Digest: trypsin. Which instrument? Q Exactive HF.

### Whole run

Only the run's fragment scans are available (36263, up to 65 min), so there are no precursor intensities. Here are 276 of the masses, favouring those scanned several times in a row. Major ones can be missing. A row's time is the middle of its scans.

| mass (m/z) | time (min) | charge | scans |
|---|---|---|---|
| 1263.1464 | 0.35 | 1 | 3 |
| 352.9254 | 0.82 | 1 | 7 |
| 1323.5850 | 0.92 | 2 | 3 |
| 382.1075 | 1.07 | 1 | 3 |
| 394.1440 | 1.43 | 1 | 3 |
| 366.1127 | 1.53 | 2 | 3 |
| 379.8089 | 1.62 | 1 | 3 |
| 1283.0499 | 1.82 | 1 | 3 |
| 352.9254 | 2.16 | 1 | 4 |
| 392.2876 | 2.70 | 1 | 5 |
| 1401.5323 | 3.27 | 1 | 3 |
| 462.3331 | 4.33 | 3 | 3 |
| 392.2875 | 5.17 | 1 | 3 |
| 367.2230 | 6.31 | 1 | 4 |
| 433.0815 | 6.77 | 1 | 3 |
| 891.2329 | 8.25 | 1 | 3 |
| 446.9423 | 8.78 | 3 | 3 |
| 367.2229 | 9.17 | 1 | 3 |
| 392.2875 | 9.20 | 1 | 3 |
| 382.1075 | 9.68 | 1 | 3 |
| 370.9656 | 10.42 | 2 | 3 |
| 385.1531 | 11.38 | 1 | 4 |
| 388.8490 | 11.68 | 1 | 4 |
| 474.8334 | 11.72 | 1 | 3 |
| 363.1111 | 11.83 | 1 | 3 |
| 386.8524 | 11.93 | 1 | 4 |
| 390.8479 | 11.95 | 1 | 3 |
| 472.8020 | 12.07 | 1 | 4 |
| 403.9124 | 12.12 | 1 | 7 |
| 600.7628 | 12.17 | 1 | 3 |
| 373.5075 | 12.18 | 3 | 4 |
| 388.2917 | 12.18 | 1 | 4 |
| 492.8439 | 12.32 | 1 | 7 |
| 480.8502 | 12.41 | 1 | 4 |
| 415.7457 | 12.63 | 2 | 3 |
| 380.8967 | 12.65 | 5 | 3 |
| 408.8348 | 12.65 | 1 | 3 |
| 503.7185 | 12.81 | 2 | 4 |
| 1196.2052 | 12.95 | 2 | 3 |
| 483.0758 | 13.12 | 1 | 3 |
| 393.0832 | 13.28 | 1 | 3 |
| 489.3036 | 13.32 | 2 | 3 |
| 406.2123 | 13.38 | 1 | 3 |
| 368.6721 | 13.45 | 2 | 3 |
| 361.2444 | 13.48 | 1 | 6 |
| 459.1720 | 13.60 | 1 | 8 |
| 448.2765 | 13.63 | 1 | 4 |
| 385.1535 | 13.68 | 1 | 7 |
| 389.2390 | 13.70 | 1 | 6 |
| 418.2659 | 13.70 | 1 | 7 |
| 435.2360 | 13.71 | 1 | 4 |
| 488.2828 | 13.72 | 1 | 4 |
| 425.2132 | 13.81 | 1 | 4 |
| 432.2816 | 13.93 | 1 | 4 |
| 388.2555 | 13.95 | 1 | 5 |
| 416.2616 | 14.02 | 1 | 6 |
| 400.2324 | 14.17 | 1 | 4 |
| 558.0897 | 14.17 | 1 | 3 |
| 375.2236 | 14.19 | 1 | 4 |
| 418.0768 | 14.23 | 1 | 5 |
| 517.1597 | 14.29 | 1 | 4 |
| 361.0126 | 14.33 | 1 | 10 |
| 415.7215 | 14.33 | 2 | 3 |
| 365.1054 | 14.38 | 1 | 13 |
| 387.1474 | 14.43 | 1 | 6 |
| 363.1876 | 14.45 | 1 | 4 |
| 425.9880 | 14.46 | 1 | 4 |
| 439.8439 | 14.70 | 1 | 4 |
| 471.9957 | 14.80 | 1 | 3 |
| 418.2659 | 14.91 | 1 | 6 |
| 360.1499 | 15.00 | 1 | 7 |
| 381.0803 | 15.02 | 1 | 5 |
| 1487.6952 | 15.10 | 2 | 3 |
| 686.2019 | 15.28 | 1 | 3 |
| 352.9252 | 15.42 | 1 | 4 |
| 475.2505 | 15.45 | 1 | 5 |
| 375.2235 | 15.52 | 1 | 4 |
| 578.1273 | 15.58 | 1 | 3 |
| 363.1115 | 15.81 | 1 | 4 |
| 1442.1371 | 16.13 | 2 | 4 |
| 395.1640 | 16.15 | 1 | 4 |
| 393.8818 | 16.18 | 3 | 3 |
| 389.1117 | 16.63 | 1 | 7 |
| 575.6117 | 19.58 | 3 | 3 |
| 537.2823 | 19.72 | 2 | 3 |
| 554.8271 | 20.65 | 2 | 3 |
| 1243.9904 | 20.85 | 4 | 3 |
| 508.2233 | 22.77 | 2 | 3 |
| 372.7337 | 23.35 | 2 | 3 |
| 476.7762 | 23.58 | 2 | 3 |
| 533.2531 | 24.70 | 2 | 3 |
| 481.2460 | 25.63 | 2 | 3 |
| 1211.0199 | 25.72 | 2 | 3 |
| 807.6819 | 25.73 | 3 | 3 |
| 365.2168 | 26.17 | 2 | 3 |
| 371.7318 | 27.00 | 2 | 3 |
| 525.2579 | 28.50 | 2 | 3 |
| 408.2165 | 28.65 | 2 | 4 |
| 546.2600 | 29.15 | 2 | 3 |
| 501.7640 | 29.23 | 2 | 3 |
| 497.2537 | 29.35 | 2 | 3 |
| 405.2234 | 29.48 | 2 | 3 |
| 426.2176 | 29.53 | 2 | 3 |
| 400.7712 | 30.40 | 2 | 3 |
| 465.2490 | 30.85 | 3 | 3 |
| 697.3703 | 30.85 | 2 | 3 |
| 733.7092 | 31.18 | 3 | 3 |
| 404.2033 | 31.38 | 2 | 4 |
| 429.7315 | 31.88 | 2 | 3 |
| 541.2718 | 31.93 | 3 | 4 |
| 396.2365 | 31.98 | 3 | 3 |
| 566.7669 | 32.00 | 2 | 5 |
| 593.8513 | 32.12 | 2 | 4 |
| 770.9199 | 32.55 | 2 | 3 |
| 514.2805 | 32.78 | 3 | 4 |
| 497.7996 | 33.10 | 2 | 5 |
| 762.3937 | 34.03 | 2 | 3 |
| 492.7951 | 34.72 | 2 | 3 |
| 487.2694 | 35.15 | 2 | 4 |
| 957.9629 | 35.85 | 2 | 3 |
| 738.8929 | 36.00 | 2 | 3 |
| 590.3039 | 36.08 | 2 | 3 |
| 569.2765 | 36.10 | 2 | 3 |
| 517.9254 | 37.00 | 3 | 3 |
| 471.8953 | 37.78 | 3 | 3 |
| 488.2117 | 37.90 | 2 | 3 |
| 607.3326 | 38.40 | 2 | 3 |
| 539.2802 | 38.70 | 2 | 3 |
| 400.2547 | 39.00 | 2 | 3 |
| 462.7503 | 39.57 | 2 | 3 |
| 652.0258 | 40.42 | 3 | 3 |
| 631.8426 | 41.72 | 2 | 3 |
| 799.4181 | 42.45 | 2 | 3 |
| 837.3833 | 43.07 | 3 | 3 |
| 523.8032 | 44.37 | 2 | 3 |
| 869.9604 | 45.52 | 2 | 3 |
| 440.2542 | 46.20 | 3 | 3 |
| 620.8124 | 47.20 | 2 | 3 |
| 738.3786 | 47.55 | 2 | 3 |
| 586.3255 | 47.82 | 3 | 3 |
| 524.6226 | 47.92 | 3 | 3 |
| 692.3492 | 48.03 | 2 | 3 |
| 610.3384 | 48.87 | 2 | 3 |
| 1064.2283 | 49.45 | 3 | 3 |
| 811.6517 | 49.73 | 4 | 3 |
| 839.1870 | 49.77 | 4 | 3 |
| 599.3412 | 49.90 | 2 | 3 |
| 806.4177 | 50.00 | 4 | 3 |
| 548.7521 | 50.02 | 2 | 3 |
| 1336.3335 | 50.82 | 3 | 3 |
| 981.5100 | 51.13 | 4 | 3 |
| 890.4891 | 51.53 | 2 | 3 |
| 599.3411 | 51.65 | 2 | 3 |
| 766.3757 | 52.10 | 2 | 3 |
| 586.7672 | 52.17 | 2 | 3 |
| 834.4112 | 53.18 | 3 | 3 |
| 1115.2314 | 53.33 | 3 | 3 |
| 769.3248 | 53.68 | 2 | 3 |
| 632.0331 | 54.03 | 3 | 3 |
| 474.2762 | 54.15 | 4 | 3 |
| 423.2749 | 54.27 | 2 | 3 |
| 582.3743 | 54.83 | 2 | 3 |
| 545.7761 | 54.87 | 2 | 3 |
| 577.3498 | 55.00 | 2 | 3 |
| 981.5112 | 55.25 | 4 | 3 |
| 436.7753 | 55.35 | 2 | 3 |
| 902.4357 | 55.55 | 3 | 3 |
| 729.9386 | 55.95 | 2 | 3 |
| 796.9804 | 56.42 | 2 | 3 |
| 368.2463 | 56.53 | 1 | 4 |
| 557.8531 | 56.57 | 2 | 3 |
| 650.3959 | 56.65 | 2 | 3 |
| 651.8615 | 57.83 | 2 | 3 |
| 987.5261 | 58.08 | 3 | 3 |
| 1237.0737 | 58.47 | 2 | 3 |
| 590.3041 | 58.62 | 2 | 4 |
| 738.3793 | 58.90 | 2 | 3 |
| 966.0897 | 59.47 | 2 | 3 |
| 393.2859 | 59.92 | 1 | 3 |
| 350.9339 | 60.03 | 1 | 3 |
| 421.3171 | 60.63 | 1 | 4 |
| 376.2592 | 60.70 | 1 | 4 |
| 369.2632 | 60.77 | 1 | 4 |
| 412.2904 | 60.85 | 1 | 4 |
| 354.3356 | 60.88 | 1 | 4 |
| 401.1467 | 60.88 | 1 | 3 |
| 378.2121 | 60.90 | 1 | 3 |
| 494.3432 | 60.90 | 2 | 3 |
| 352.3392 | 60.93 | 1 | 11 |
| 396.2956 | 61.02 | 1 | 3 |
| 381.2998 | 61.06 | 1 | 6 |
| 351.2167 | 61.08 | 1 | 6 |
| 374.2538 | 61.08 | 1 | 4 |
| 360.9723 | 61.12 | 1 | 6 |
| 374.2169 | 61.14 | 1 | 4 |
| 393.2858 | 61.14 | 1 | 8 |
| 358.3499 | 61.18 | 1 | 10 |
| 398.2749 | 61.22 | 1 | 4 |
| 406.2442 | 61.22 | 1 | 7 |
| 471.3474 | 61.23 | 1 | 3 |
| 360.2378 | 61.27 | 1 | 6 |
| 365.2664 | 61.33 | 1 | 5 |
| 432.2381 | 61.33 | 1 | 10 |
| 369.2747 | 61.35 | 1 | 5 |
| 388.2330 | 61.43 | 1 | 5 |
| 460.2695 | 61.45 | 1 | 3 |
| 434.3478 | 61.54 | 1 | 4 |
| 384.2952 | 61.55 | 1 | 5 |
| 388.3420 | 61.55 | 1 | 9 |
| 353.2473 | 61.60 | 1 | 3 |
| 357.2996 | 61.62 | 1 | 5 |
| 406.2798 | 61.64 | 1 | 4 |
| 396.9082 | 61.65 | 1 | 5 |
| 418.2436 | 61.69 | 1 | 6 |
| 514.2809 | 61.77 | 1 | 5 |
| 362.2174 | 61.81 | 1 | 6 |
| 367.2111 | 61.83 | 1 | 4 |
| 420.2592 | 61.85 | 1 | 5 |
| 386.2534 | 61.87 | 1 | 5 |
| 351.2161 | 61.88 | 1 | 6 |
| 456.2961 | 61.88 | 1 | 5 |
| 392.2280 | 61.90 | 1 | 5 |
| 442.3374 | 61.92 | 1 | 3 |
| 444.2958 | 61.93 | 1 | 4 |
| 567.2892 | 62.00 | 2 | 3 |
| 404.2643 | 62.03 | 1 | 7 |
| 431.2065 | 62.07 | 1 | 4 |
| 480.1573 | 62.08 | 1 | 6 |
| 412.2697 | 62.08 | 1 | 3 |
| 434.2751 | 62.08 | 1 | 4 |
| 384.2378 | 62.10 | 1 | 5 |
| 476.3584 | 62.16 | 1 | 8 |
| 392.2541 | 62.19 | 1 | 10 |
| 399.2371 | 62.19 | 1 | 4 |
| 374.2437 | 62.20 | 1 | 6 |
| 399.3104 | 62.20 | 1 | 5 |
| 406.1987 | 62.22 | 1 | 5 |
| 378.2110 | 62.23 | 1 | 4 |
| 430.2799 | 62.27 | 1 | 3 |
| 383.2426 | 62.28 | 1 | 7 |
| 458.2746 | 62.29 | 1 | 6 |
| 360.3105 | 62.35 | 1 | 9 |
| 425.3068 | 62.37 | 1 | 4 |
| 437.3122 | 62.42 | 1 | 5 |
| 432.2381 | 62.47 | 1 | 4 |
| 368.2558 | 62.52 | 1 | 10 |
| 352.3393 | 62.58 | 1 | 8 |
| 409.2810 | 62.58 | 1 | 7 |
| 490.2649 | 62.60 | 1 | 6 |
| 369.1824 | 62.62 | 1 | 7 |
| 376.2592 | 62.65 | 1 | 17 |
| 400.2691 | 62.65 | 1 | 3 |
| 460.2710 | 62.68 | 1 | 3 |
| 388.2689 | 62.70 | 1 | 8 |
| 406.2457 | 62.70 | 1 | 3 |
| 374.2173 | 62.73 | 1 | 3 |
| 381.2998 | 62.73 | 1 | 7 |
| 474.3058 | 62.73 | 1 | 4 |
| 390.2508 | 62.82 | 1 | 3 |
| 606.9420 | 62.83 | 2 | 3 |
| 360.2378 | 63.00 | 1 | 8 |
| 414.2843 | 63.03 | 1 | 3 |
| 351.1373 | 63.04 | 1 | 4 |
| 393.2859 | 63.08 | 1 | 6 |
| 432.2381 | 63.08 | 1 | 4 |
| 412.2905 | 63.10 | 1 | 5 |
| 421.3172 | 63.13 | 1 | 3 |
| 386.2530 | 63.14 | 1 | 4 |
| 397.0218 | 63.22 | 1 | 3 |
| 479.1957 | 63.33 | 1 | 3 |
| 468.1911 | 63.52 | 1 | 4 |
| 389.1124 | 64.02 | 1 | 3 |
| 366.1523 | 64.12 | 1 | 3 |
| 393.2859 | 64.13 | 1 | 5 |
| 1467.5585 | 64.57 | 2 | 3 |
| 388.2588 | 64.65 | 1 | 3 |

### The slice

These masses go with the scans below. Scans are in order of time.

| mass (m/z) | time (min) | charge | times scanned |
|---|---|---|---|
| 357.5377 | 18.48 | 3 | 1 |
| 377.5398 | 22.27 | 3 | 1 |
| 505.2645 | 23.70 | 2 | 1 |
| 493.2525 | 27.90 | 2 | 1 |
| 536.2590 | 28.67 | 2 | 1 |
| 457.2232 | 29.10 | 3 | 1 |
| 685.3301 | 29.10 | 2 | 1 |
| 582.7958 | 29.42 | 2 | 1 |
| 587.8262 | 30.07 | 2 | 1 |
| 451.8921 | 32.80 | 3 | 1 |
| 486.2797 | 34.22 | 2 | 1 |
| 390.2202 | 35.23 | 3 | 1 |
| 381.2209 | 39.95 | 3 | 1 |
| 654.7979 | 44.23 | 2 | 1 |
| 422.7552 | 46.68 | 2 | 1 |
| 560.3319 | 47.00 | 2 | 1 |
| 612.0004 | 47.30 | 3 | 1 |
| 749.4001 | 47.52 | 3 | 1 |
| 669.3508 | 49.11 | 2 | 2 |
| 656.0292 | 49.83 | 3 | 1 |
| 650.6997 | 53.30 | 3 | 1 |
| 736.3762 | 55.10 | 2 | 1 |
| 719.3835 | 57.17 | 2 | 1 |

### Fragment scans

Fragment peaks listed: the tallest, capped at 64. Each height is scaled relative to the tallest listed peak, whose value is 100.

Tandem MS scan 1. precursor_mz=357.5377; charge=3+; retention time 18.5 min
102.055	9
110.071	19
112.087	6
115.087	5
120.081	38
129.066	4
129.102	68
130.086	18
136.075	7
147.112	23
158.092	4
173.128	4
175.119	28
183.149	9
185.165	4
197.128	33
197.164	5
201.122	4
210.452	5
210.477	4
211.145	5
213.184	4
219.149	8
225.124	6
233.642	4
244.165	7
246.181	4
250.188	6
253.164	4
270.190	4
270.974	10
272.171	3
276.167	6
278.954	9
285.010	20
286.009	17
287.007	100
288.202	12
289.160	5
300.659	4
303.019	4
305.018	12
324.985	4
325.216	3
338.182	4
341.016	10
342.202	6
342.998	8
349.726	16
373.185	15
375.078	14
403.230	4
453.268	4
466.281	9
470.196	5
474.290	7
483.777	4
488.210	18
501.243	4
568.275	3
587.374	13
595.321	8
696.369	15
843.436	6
Peptide matches:
- KVFTEYRK, probability 0.99
Peak annotations: y1-H2O 129.102 | imm(F) 120.081 | y1 147.112 | y1-NH3 130.086 | y5 696.369 | y3 466.281 | imm(E) 102.055 | y4 595.321 | imm(Y) 136.075 | imm(R-NH3) 112.087 | y6 843.436 | y4-H2O++ 289.160 | b2-NH3 211.145 | y3++ 233.642

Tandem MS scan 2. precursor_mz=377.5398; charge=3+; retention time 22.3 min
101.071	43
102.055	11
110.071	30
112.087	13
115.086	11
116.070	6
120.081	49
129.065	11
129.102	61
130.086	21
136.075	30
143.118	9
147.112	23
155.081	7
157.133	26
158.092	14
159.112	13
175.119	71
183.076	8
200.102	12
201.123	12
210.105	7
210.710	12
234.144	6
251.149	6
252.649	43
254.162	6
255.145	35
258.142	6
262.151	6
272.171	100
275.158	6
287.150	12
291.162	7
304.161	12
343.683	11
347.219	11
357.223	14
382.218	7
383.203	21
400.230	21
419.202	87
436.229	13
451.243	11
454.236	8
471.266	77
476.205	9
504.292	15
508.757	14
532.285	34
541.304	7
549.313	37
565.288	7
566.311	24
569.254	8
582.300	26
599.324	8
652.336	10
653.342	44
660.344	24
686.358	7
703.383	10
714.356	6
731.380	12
Peptide matches:
- FRDIQAQPR, probability 0.99
Peak annotations: y2 272.171 | b3 419.202 | y4 471.266 | y1 175.119 | imm(F) 120.081 | imm(Q) 101.071 | y2-NH3 255.145 | b4 532.285 | y5-NH3 582.300 | b5 660.344 | y3 400.230 | y3-NH3 383.203 | a4 504.292 | y1-NH3 158.092 | imm(R-NH3) 112.087 | internal QA 200.102 | b2-NH3 287.150 | b6 731.380 | a6 703.383 | y5 599.324 | y4-NH3 454.236 | b3++ 210.105 | y3-H2O 382.218 | b6-NH3 714.356 | y2-H2O 254.162

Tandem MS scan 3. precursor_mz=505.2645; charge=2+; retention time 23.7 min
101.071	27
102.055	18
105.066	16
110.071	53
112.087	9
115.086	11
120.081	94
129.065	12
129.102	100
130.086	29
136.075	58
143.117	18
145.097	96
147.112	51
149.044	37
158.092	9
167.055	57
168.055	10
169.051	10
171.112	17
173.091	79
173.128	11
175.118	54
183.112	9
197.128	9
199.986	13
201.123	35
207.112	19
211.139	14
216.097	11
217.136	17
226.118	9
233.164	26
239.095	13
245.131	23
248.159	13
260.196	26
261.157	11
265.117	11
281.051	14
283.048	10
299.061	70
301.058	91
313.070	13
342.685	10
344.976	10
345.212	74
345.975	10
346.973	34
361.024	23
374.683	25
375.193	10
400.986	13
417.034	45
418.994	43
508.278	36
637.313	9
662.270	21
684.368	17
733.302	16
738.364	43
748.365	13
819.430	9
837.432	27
Peptide matches:
- TAVTEYPTK, probability 0.99
Peak annotations: y1-H2O 129.102 | a2 145.097 | b2 173.091 | y3 345.212 | imm(Y) 136.075 | y1 147.112 | y6 738.364 | y4 508.278 | y1-NH3 130.086 | y7 837.432 | imm(E) 102.055 | y2 248.159 | y5 637.313

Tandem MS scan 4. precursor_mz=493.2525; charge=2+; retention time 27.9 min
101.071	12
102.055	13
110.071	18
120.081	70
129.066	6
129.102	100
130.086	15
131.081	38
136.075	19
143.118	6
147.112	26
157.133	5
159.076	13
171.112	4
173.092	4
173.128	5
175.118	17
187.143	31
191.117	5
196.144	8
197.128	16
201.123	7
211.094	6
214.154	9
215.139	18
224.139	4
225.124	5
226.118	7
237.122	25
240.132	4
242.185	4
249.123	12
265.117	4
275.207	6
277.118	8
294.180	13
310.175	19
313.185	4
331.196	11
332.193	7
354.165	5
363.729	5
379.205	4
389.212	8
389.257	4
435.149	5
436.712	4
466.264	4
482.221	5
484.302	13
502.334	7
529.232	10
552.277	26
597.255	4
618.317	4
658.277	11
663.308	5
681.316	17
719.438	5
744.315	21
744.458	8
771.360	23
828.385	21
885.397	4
Peptide matches:
- IKFDGDYK, probability 0.99
Peak annotations: y1-H2O 129.102 | imm(F) 120.081 | y1 147.112 | y6 744.315 | y2 310.175 | imm(Y) 136.075 | y1-NH3 130.086 | y4 482.221 | internal FDGD 435.149 | b3 389.257 | b2 242.185 | y5 597.255 | y7++ 436.712
Likely co-fragmented peptide: SAFEYGGQK, 2+, precursor 493.73. Ions: b2 159.076 | y3 332.193 | y4 389.212 | y5 552.277 | y6 681.316 | y7 828.385

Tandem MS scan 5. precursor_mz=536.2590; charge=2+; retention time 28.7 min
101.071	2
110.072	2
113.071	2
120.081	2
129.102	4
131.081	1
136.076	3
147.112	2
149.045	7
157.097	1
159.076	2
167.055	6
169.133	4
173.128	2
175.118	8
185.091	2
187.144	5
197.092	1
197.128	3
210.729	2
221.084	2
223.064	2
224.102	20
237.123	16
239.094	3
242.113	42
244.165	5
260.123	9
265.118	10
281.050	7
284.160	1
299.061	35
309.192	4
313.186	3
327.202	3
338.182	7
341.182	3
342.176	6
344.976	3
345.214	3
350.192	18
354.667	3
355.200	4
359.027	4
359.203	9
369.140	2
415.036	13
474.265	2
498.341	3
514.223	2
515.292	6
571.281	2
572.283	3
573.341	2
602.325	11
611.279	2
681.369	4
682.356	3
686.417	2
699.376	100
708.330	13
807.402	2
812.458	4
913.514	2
Peptide matches:
- TYVPASDYR, probability 0.90
Peak annotations: a2 237.123 | y6 708.330 | b2 265.118 | y1 175.118 | y2 338.182 | imm(Y) 136.076 | y6++ 354.667 | y7 807.402 | y5 611.279

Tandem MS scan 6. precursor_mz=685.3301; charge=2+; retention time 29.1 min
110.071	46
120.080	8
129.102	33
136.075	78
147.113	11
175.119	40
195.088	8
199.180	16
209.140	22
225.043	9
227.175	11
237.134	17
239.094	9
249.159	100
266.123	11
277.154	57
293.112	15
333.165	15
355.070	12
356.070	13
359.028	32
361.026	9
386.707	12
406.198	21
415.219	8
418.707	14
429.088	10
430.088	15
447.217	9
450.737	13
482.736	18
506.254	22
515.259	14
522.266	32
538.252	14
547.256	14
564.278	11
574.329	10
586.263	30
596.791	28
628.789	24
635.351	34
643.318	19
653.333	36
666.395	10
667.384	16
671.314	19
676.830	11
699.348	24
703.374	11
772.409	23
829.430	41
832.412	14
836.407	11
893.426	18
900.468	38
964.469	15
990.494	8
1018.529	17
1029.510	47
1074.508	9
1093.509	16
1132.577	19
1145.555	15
Peptide matches:
- LYEAGHITYM[Oxidation]R, probability 0.99
Peak annotations: a2 249.159 | imm(Y) 136.075 | b2 277.154 | y9-CH4SO 1029.510 | imm(H) 110.071 | y7-CH4SO 829.430 | y1 175.119 | y8-CH4SO 900.468 | precursor-CH4SO++ 653.333 | y5-CH4SO 635.351 | y4-CH4SO 522.266 | y4 586.263 | y10-CH4SO++ 596.791 | y5 699.348 | y10++ 628.789 | y6-CH4SO 772.409 | b3 406.198 | b6 671.314 | a6 643.318 | y7 893.426 | y8++ 482.736 | y9 1093.509 | y8 964.469 | internal YE 293.112 | y9-H2O++ 538.252 | y9-CH4SO++ 515.259 | y9++ 547.256 | y6++ 418.707 | y8-CH4SO++ 450.737 | y6-CH4SO++ 386.707 | internal AGH 266.123 | y6 836.407 | y7++ 447.217 | y7-CH4SO++ 415.219 | internal GH 195.088

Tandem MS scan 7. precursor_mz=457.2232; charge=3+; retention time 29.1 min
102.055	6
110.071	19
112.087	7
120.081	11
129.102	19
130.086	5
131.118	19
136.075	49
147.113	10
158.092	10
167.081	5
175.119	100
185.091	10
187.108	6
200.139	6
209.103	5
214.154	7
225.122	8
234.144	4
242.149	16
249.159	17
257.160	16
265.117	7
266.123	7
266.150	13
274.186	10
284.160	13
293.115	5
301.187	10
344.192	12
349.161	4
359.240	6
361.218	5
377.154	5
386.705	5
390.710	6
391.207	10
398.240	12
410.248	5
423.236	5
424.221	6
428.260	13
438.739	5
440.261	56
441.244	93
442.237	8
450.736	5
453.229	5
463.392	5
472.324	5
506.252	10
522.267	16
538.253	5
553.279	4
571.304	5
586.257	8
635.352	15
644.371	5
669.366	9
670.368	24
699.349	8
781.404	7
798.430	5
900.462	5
The same neutral mass as scan 6, in a different charge state and at about the same time. Shared peaks include that scan's y1, y4 and y5.
Peptide matches:
- LYEAGHITYM[Oxidation]R, probability 0.90
Peak annotations: y1 175.119 | imm(Y) 136.075 | imm(H) 110.071 | a2 249.159 | y4-CH4SO 522.267 | y5-CH4SO 635.352 | y1-NH3 158.092 | y5 699.349 | y4 586.257 | imm(R-NH3) 112.087 | internal AGH 266.123 | imm(E) 102.055 | y9-H2O++ 538.253

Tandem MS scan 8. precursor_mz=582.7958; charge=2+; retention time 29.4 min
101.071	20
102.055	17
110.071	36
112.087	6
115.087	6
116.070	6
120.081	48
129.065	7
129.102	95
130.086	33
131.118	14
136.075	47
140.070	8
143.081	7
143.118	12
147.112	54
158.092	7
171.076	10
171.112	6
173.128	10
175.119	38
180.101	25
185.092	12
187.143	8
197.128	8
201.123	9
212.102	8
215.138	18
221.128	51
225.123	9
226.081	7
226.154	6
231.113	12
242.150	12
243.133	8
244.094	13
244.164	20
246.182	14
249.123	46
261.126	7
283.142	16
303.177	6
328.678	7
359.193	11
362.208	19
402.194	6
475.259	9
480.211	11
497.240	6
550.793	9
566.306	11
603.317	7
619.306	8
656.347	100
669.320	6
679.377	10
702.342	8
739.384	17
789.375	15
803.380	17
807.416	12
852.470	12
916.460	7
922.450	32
Peptide matches:
- TFIM[Oxidation]PGQQAR, probability 0.90
Peak annotations: y6 656.347 | a2 221.128 | imm(F) 120.081 | b2 249.123 | y1 175.119 | imm(Q) 101.071 | b3 362.208 | y7 803.380 | y7-CH4SO 739.384 | b2-H2O 231.113 | y8-CH4SO 852.470 | precursor-CH4SO++ 550.793 | y8 916.460 | y6++ 328.678 | y1-NH3 158.092 | imm(R-NH3) 112.087 | y7++ 402.194

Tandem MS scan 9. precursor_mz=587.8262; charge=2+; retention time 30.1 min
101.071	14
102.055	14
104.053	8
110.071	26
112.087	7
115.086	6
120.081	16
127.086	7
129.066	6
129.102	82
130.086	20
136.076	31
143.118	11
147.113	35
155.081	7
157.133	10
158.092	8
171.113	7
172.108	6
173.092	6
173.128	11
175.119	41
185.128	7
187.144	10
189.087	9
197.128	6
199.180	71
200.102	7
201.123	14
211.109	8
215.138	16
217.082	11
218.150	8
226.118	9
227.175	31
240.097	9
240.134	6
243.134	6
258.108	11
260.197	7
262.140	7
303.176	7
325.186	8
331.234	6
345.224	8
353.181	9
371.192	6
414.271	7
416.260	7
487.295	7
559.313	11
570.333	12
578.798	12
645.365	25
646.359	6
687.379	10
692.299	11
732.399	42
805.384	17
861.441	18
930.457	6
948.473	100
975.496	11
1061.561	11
Peptide matches:
- ILSESGTAAGIR, probability 0.99
Peak annotations: y10 948.473 | a2 199.180 | y8 732.399 | y1 175.119 | b2 227.175 | y7 645.365 | y9 861.441 | imm(E) 102.055 | y6-H2O 570.333 | y11 1061.561 | y3 345.224 | y1-NH3 158.092 | imm(R-NH3) 112.087 | internal AAG 200.102 | y4 416.260 | y5 487.295 | y10-H2O 930.457

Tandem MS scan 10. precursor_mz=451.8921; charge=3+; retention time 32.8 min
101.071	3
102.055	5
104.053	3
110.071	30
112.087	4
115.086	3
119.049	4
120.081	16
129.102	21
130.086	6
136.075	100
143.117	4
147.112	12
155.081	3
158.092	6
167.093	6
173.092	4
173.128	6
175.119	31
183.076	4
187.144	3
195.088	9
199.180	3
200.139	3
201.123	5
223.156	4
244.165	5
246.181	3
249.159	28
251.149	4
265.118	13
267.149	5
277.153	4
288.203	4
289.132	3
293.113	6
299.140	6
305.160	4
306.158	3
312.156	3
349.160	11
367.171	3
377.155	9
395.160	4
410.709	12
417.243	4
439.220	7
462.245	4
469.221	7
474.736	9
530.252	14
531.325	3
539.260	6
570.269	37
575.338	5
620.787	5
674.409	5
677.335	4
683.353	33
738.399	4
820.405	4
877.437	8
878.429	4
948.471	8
Relative to scan 6, this peptide measures about 15.99 Da lighter. Recurring here: that scan's b2 and y1. Moved by the same mass, divided by the ion's charge: scan 6's y4 to 570.269, y5 to 683.353, y6 to 820.405, y6++ to 410.709, y7 to 877.437.
Peptide matches:
- LYEAGHITYMR, probability 0.99
Peak annotations: imm(Y) 136.075 | y4 570.269 | y5 683.353 | y1 175.119 | imm(H) 110.071 | a2 249.159 | y9-H2O++ 530.252 | internal TY 265.118 | y6++ 410.709 | internal GH 195.088 | y8++ 474.736 | y8 948.471 | y7 877.437 | y3 469.221 | y7++ 439.220 | y1-NH3 158.092 | internal YE 293.113 | internal GH-CO 167.093 | y9++ 539.260 | imm(E) 102.055 | y10++ 620.787 | precursor++ 677.335 | b2 277.153 | internal HI-CO 223.156 | y6 820.405 | internal HI 251.149 | imm(R-NH3) 112.087 | y2 306.158 | imm(M) 104.053 | y2-NH3 289.132

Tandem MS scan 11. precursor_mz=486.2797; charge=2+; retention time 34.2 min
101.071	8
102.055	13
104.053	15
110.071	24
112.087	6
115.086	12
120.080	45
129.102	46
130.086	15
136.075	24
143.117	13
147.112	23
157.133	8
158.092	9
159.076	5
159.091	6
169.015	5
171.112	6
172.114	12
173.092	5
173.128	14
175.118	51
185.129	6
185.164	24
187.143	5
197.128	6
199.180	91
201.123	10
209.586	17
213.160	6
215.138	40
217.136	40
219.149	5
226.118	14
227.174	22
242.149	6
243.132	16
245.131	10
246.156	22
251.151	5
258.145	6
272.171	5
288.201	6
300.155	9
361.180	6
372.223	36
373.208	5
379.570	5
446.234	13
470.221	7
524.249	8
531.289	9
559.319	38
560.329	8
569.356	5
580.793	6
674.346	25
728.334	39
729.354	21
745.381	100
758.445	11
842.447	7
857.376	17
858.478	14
Peptide matches:
- LLADLAEAR, probability 0.99
Peak annotations: y7 745.381 | a2 199.180 | y1 175.118 | y5 559.319 | y6 674.346 | b2 227.174 | y2 246.156 | y4 446.234 | imm(E) 102.055 | y1-NH3 158.092 | internal LAD 300.155 | imm(R-NH3) 112.087

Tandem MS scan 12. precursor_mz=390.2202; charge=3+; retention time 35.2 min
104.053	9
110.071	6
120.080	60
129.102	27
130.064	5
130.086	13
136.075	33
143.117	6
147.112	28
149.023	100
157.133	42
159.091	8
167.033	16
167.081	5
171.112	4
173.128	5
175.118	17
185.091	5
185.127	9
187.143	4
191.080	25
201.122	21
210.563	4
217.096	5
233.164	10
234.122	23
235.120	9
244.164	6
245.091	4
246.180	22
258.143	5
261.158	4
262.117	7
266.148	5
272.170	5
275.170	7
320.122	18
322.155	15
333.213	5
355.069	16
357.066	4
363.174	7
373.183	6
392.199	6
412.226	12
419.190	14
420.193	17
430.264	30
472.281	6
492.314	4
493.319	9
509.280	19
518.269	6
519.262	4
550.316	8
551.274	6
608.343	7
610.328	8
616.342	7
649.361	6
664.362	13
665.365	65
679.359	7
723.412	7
Peptide matches:
- ALNFLTPHQK, probability 0.99
Peak annotations: imm(F) 120.080 | a2 157.133 | y1 147.112 | y1-H2O 129.102 | y4 509.280 | y1-NH3 130.086 | y3 412.226 | b2 185.127 | y5 610.328 | internal PHQ 363.174 | y2 275.170 | y6 723.412 | imm(H) 110.071 | y2-NH3 258.143

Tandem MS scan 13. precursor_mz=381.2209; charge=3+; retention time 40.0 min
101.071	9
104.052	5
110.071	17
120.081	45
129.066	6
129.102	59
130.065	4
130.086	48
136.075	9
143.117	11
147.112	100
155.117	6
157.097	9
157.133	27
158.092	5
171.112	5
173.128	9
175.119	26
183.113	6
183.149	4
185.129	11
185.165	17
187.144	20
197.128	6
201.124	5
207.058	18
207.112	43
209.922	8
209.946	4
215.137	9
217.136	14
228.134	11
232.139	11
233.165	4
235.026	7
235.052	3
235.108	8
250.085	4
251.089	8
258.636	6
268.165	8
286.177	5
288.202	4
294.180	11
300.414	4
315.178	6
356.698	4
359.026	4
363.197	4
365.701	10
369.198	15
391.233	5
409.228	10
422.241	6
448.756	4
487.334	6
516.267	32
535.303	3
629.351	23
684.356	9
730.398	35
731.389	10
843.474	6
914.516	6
Peptide matches:
- AGVALTLFHGR, probability 0.99
Peak annotations: imm(F) 120.081 | y6 730.398 | y4 516.267 | y1 175.119 | y5 629.351 | imm(H) 110.071 | y3 369.198 | b3 228.134 | y2 232.139 | y6++ 365.701 | a2 101.071 | internal ALT-H2O 268.165 | y8 914.516 | b2 129.066 | y5++ 315.178 | y4++ 258.636 | y7 843.474 | y7++ 422.241 | y1-NH3 158.092 | internal ALT 286.177 | y6-H2O++ 356.698 | y8-H2O++ 448.756

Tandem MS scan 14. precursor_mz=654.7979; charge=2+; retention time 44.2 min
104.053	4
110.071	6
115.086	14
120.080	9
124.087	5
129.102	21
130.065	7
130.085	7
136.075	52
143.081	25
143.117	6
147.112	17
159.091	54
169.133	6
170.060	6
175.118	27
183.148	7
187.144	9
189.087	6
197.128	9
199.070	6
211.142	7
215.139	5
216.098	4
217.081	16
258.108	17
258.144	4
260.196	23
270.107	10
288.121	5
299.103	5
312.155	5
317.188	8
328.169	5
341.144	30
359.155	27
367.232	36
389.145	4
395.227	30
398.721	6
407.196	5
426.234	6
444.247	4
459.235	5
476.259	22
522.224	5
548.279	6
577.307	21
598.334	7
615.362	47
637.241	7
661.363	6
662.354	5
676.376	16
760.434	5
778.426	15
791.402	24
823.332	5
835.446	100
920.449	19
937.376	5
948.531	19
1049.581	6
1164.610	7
Peptide matches:
- SDWEDVTPGFR, probability 0.99
Peak annotations: imm(W) 159.091 | y1 175.118 | y7 791.402 | y4 476.259 | y5 577.307 | y8 920.449 | y6 676.376 | imm(F) 120.080 | y4-NH3 459.235 | b3 389.145
Likely co-fragmented peptide: AADTIGYPVMIR, 2+, precursor 653.85. Ions: b2 143.081 | b3 258.108 | b4 359.155 | y5 615.362 | y6 778.426 | y7 835.446 | y8 948.531 | y9 1049.581 | y10 1164.610

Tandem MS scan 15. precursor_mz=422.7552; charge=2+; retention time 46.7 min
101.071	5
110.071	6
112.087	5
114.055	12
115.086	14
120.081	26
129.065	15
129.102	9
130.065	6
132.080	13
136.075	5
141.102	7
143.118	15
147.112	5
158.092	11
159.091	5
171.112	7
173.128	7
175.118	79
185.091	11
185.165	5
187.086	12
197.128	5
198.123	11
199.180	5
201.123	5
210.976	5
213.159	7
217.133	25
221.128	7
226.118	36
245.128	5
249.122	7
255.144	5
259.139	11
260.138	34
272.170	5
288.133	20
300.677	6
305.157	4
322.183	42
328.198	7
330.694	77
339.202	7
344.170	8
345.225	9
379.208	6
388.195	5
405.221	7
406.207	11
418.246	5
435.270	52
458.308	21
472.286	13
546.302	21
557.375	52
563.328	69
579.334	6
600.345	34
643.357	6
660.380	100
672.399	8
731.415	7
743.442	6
Peptide matches:
- TWVLLGR, probability 0.98
Peak annotations: y1 175.118 | y5 557.375 | a2 260.138 | y4 458.308 | b2 288.133 | y1-NH3 158.092 | y3 345.225 | y3-NH3 328.198 | imm(R-NH3) 112.087 | imm(W) 159.091

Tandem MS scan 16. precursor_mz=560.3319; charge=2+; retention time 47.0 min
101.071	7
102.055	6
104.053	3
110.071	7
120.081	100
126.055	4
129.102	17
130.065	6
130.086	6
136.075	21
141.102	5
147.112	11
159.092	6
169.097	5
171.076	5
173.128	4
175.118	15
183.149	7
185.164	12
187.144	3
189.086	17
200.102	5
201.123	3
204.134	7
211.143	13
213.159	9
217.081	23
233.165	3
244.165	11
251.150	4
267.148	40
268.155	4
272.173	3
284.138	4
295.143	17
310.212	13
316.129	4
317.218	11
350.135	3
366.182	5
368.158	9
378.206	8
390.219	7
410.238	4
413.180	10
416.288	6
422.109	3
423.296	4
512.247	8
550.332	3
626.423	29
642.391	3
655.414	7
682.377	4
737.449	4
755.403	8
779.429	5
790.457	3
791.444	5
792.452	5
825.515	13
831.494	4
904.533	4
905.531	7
Peptide matches:
- FFAQPLVLGK, probability 0.99
Peak annotations: imm(F) 120.081 | a2 267.148 | y6 626.423 | y1-H2O 129.102 | b2 295.143 | internal PLV 310.212 | internal PL 211.143 | y8 825.515 | internal LV-CO 185.164 | y3 317.218 | y1 147.112 | internal LV 213.159 | y2 204.134 | imm(Q) 101.071 | internal PL-CO 183.149 | y4 416.288 | y1-NH3 130.086 | internal AQ 200.102 | b3 366.182 | internal PLVL 423.296 | y7-NH3 737.449 | internal AQPL 410.238

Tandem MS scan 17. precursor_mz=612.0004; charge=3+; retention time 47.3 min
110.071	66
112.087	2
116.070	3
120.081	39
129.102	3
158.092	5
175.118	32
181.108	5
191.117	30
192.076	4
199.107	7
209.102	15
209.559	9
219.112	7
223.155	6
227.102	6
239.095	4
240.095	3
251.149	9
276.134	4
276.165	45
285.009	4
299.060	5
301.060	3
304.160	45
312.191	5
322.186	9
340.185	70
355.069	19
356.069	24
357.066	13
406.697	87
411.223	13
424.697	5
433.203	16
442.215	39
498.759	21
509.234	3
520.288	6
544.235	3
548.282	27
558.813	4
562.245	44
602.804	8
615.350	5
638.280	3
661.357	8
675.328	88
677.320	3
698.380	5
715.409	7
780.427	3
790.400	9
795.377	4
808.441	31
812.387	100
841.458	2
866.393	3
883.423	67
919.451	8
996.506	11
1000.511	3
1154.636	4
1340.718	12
Peptide matches:
- AFGESLLVYRPPIDTR, probability 0.99
Peak annotations: y2 276.165 | imm(F) 120.081 | y1 175.118 | y14++ 808.441 | a2 191.117 | y12++ 715.409 | b2 219.112 | y13+++ 520.288 | y6 698.380 | y1-NH3 158.092 | y10++ 615.350 | y9++ 558.813 | b3 276.134 | y8-NH3 1000.511 | imm(R-NH3) 112.087

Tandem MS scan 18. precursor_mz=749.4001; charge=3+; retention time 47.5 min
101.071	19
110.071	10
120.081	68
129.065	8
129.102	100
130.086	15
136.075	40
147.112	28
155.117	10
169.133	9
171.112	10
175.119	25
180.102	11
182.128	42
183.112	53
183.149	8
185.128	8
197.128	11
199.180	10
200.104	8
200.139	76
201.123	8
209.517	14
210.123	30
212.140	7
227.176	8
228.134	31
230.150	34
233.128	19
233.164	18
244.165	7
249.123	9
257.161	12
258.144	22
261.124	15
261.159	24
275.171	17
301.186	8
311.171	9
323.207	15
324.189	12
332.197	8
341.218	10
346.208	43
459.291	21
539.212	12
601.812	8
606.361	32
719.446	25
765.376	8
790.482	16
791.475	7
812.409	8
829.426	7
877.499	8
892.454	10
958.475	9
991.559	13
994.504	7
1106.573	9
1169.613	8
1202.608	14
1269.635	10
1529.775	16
Peptide matches: none found

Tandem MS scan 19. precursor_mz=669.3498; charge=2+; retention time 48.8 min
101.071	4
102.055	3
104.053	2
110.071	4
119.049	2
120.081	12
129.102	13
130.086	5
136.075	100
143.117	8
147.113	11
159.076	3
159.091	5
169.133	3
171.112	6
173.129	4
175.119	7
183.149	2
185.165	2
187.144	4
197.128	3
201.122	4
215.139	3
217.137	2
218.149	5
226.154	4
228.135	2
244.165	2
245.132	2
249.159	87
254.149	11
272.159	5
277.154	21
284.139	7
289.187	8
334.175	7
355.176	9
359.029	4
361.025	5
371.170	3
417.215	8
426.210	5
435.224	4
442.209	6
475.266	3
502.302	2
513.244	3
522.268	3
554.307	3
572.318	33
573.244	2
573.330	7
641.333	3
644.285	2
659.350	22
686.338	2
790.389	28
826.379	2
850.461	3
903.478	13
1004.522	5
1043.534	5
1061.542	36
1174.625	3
Peptide matches:
- YLGTIMSPWAAK, probability 0.99
Peak annotations: imm(Y) 136.075 | a2 249.159 | y10 1061.542 | y5 572.318 | y7 790.389 | y6 659.350 | b2 277.154 | y8 903.478 | y1-H2O 129.102 | y1 147.113 | internal PWA 355.176 | y3 289.187 | internal LG-CO 143.117 | b4-H2O 417.215 | b3 334.175 | internal PW 284.139 | internal LG 171.112 | internal SPWA 442.209 | y3-NH3 272.159 | y1-NH3 130.086 | y10-H2O 1043.534 | imm(W) 159.091 | y9 1004.522 | internal PWAA 426.210 | y2 218.149 | internal TI-CO 187.144 | y2-NH3 201.122 | b4 435.224 | y4 475.266 | internal TI 215.139 | y11 1174.625 | internal SPW 371.170 | y10-H2O++ 522.268 | internal GT 159.076 | y6-H2O 641.333 | internal TI-H2O 197.128 | internal IM 245.132 | imm(M) 104.053 | internal IM-CO 217.137

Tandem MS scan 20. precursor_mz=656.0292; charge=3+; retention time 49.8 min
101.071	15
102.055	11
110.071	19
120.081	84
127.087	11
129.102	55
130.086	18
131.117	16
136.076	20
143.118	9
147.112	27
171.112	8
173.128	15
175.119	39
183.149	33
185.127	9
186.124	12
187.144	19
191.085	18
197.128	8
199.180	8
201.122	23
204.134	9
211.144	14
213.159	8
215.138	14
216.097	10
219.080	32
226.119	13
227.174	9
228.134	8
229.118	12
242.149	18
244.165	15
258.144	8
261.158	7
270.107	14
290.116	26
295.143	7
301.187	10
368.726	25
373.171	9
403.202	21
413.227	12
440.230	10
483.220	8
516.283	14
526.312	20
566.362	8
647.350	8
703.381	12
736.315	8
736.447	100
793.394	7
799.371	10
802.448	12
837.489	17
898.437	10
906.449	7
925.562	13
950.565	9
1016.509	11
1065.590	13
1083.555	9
Peptide matches:
- M[Oxidation]AALIQSGLDLTPIITHR, probability 0.99
Peak annotations: y6 736.447 | y1 175.119 | b2 219.080 | b3 290.116 | y6++ 368.726 | b4 403.202 | y4 526.312 | imm(H) 110.071 | a2 191.085 | y7 837.489 | imm(Q) 101.071 | b5 516.283 | y9 1065.590 | b3-CH4SO 226.119 | y3 413.227 | b10 1016.509 | y8 950.565 | internal SGLD 373.171 | internal SGL 258.144

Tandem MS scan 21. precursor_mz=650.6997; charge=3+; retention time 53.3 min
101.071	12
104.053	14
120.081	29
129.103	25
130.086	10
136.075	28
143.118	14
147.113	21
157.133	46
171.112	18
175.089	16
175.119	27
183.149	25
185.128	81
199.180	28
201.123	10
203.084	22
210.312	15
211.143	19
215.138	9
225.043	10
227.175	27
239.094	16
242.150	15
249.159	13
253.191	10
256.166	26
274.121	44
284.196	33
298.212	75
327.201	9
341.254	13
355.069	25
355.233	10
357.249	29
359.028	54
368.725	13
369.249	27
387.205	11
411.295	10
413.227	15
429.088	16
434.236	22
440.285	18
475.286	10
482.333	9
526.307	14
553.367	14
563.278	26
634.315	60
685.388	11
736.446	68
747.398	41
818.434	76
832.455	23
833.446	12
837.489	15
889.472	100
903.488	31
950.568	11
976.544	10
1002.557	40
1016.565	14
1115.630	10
Against scan 20, the neutral mass is about 15.99 Da lighter. The peaks in common include scan 20's y1, y3, y4, y6, y6++, y7 and y8. Shifted by that mass: that scan's b3 to 274.121, b4 to 387.205.
Peptide matches:
- MAALIQSGLDLTPIITHR, probability 0.99
Peak annotations: y6 736.446 | b3 274.121 | y1 175.119 | b2 203.084 | a2 175.089 | y7 837.489 | y3 413.227 | y4 526.307 | imm(M) 104.053 | y6++ 368.725 | imm(Q) 101.071 | b4 387.205 | y8 950.568

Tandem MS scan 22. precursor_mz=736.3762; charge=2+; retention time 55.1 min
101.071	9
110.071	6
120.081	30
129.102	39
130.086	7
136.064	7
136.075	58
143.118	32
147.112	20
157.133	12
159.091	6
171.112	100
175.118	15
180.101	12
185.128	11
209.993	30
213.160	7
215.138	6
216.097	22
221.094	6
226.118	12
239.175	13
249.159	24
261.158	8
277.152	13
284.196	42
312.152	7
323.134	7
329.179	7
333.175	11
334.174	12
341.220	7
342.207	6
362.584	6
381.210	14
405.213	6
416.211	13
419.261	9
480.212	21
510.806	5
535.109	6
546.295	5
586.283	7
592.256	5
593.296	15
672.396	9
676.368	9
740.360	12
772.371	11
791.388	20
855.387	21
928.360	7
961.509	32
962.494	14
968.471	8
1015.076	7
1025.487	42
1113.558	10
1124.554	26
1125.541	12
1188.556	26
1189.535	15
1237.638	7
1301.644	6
Peptide matches:
- VALYGIDFLM[Oxidation]ADK, probability 0.99
Peak annotations: b2 171.112 | imm(Y) 136.075 | y9 1025.487 | b3 284.196 | y1-H2O 129.102 | a2 143.118 | imm(F) 120.081 | y10 1188.556 | y10-CH4SO 1124.554 | internal LY-CO 249.159 | y7 855.387 | y4 480.212 | y1 147.112 | y7-CH4SO 791.388 | y5 593.296 | y4-CH4SO 416.211 | internal LY 277.152 | internal LYG 334.174 | internal AL-CO 157.133 | y6 740.360 | internal AL 185.128 | y3 333.175 | y6-CH4SO 676.368 | internal FL 261.158 | y8 968.471 | y11-CH4SO 1237.638 | y1-NH3 130.086 | internal ALYG 405.213 | y11 1301.644

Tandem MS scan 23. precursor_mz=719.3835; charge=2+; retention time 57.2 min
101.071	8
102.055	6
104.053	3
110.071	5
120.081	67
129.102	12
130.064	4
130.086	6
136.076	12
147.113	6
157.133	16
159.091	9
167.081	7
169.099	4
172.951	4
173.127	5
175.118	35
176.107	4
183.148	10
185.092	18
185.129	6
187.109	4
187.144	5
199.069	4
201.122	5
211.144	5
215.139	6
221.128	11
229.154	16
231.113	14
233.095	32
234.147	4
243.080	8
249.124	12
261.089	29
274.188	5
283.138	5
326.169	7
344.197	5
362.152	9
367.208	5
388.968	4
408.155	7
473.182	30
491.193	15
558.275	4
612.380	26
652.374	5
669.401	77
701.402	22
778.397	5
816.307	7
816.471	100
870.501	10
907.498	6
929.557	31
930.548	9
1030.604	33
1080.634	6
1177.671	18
Peptide matches:
- EMFTLFGPQLVR, probability 0.99
Peak annotations: y7 816.471 | y6 669.401 | imm(F) 120.081 | y1 175.118 | y9 1030.604 | a2 233.095 | y8 929.557 | b2 261.089 | y5 612.380 | y10 1177.671 | b4-H2O 491.193 | internal FT-H2O 231.113 | internal FT 249.124 | internal FT-CO 221.128 | imm(Q) 101.071 | b2-H2O 243.080 | b3 408.155 | a1 102.055 | internal TL 215.139 | internal TL-CO 187.144 | y6-NH3 652.374 | internal GPQ 283.138 | y2 274.188 | imm(M) 104.053

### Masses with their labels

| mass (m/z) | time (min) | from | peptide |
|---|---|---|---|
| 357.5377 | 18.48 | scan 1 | KVFTEYRK |
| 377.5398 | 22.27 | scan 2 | FRDIQAQPR |
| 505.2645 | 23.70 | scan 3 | TAVTEYPTK |
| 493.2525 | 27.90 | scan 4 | IKFDGDYK |
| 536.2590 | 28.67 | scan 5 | TYVPASDYR |
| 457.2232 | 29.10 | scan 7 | LYEAGHITYM[Oxidation]R |
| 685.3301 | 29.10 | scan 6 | LYEAGHITYM[Oxidation]R |
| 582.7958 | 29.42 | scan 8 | TFIM[Oxidation]PGQQAR |
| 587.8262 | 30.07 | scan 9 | ILSESGTAAGIR |
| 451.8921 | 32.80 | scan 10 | LYEAGHITYMR |
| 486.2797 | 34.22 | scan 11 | LLADLAEAR |
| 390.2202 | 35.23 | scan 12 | ALNFLTPHQK |
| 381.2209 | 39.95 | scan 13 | AGVALTLFHGR |
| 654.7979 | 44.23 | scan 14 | SDWEDVTPGFR |
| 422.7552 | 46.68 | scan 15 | TWVLLGR |
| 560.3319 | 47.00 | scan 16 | FFAQPLVLGK |
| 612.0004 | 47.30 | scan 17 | AFGESLLVYRPPIDTR |
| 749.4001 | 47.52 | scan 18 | not assigned |
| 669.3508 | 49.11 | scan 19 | YLGTIMSPWAAK |
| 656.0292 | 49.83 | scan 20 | M[Oxidation]AALIQSGLDLTPIITHR |
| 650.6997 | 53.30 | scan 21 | MAALIQSGLDLTPIITHR |
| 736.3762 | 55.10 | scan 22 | VALYGIDFLM[Oxidation]ADK |
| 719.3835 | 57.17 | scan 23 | EMFTLFGPQLVR |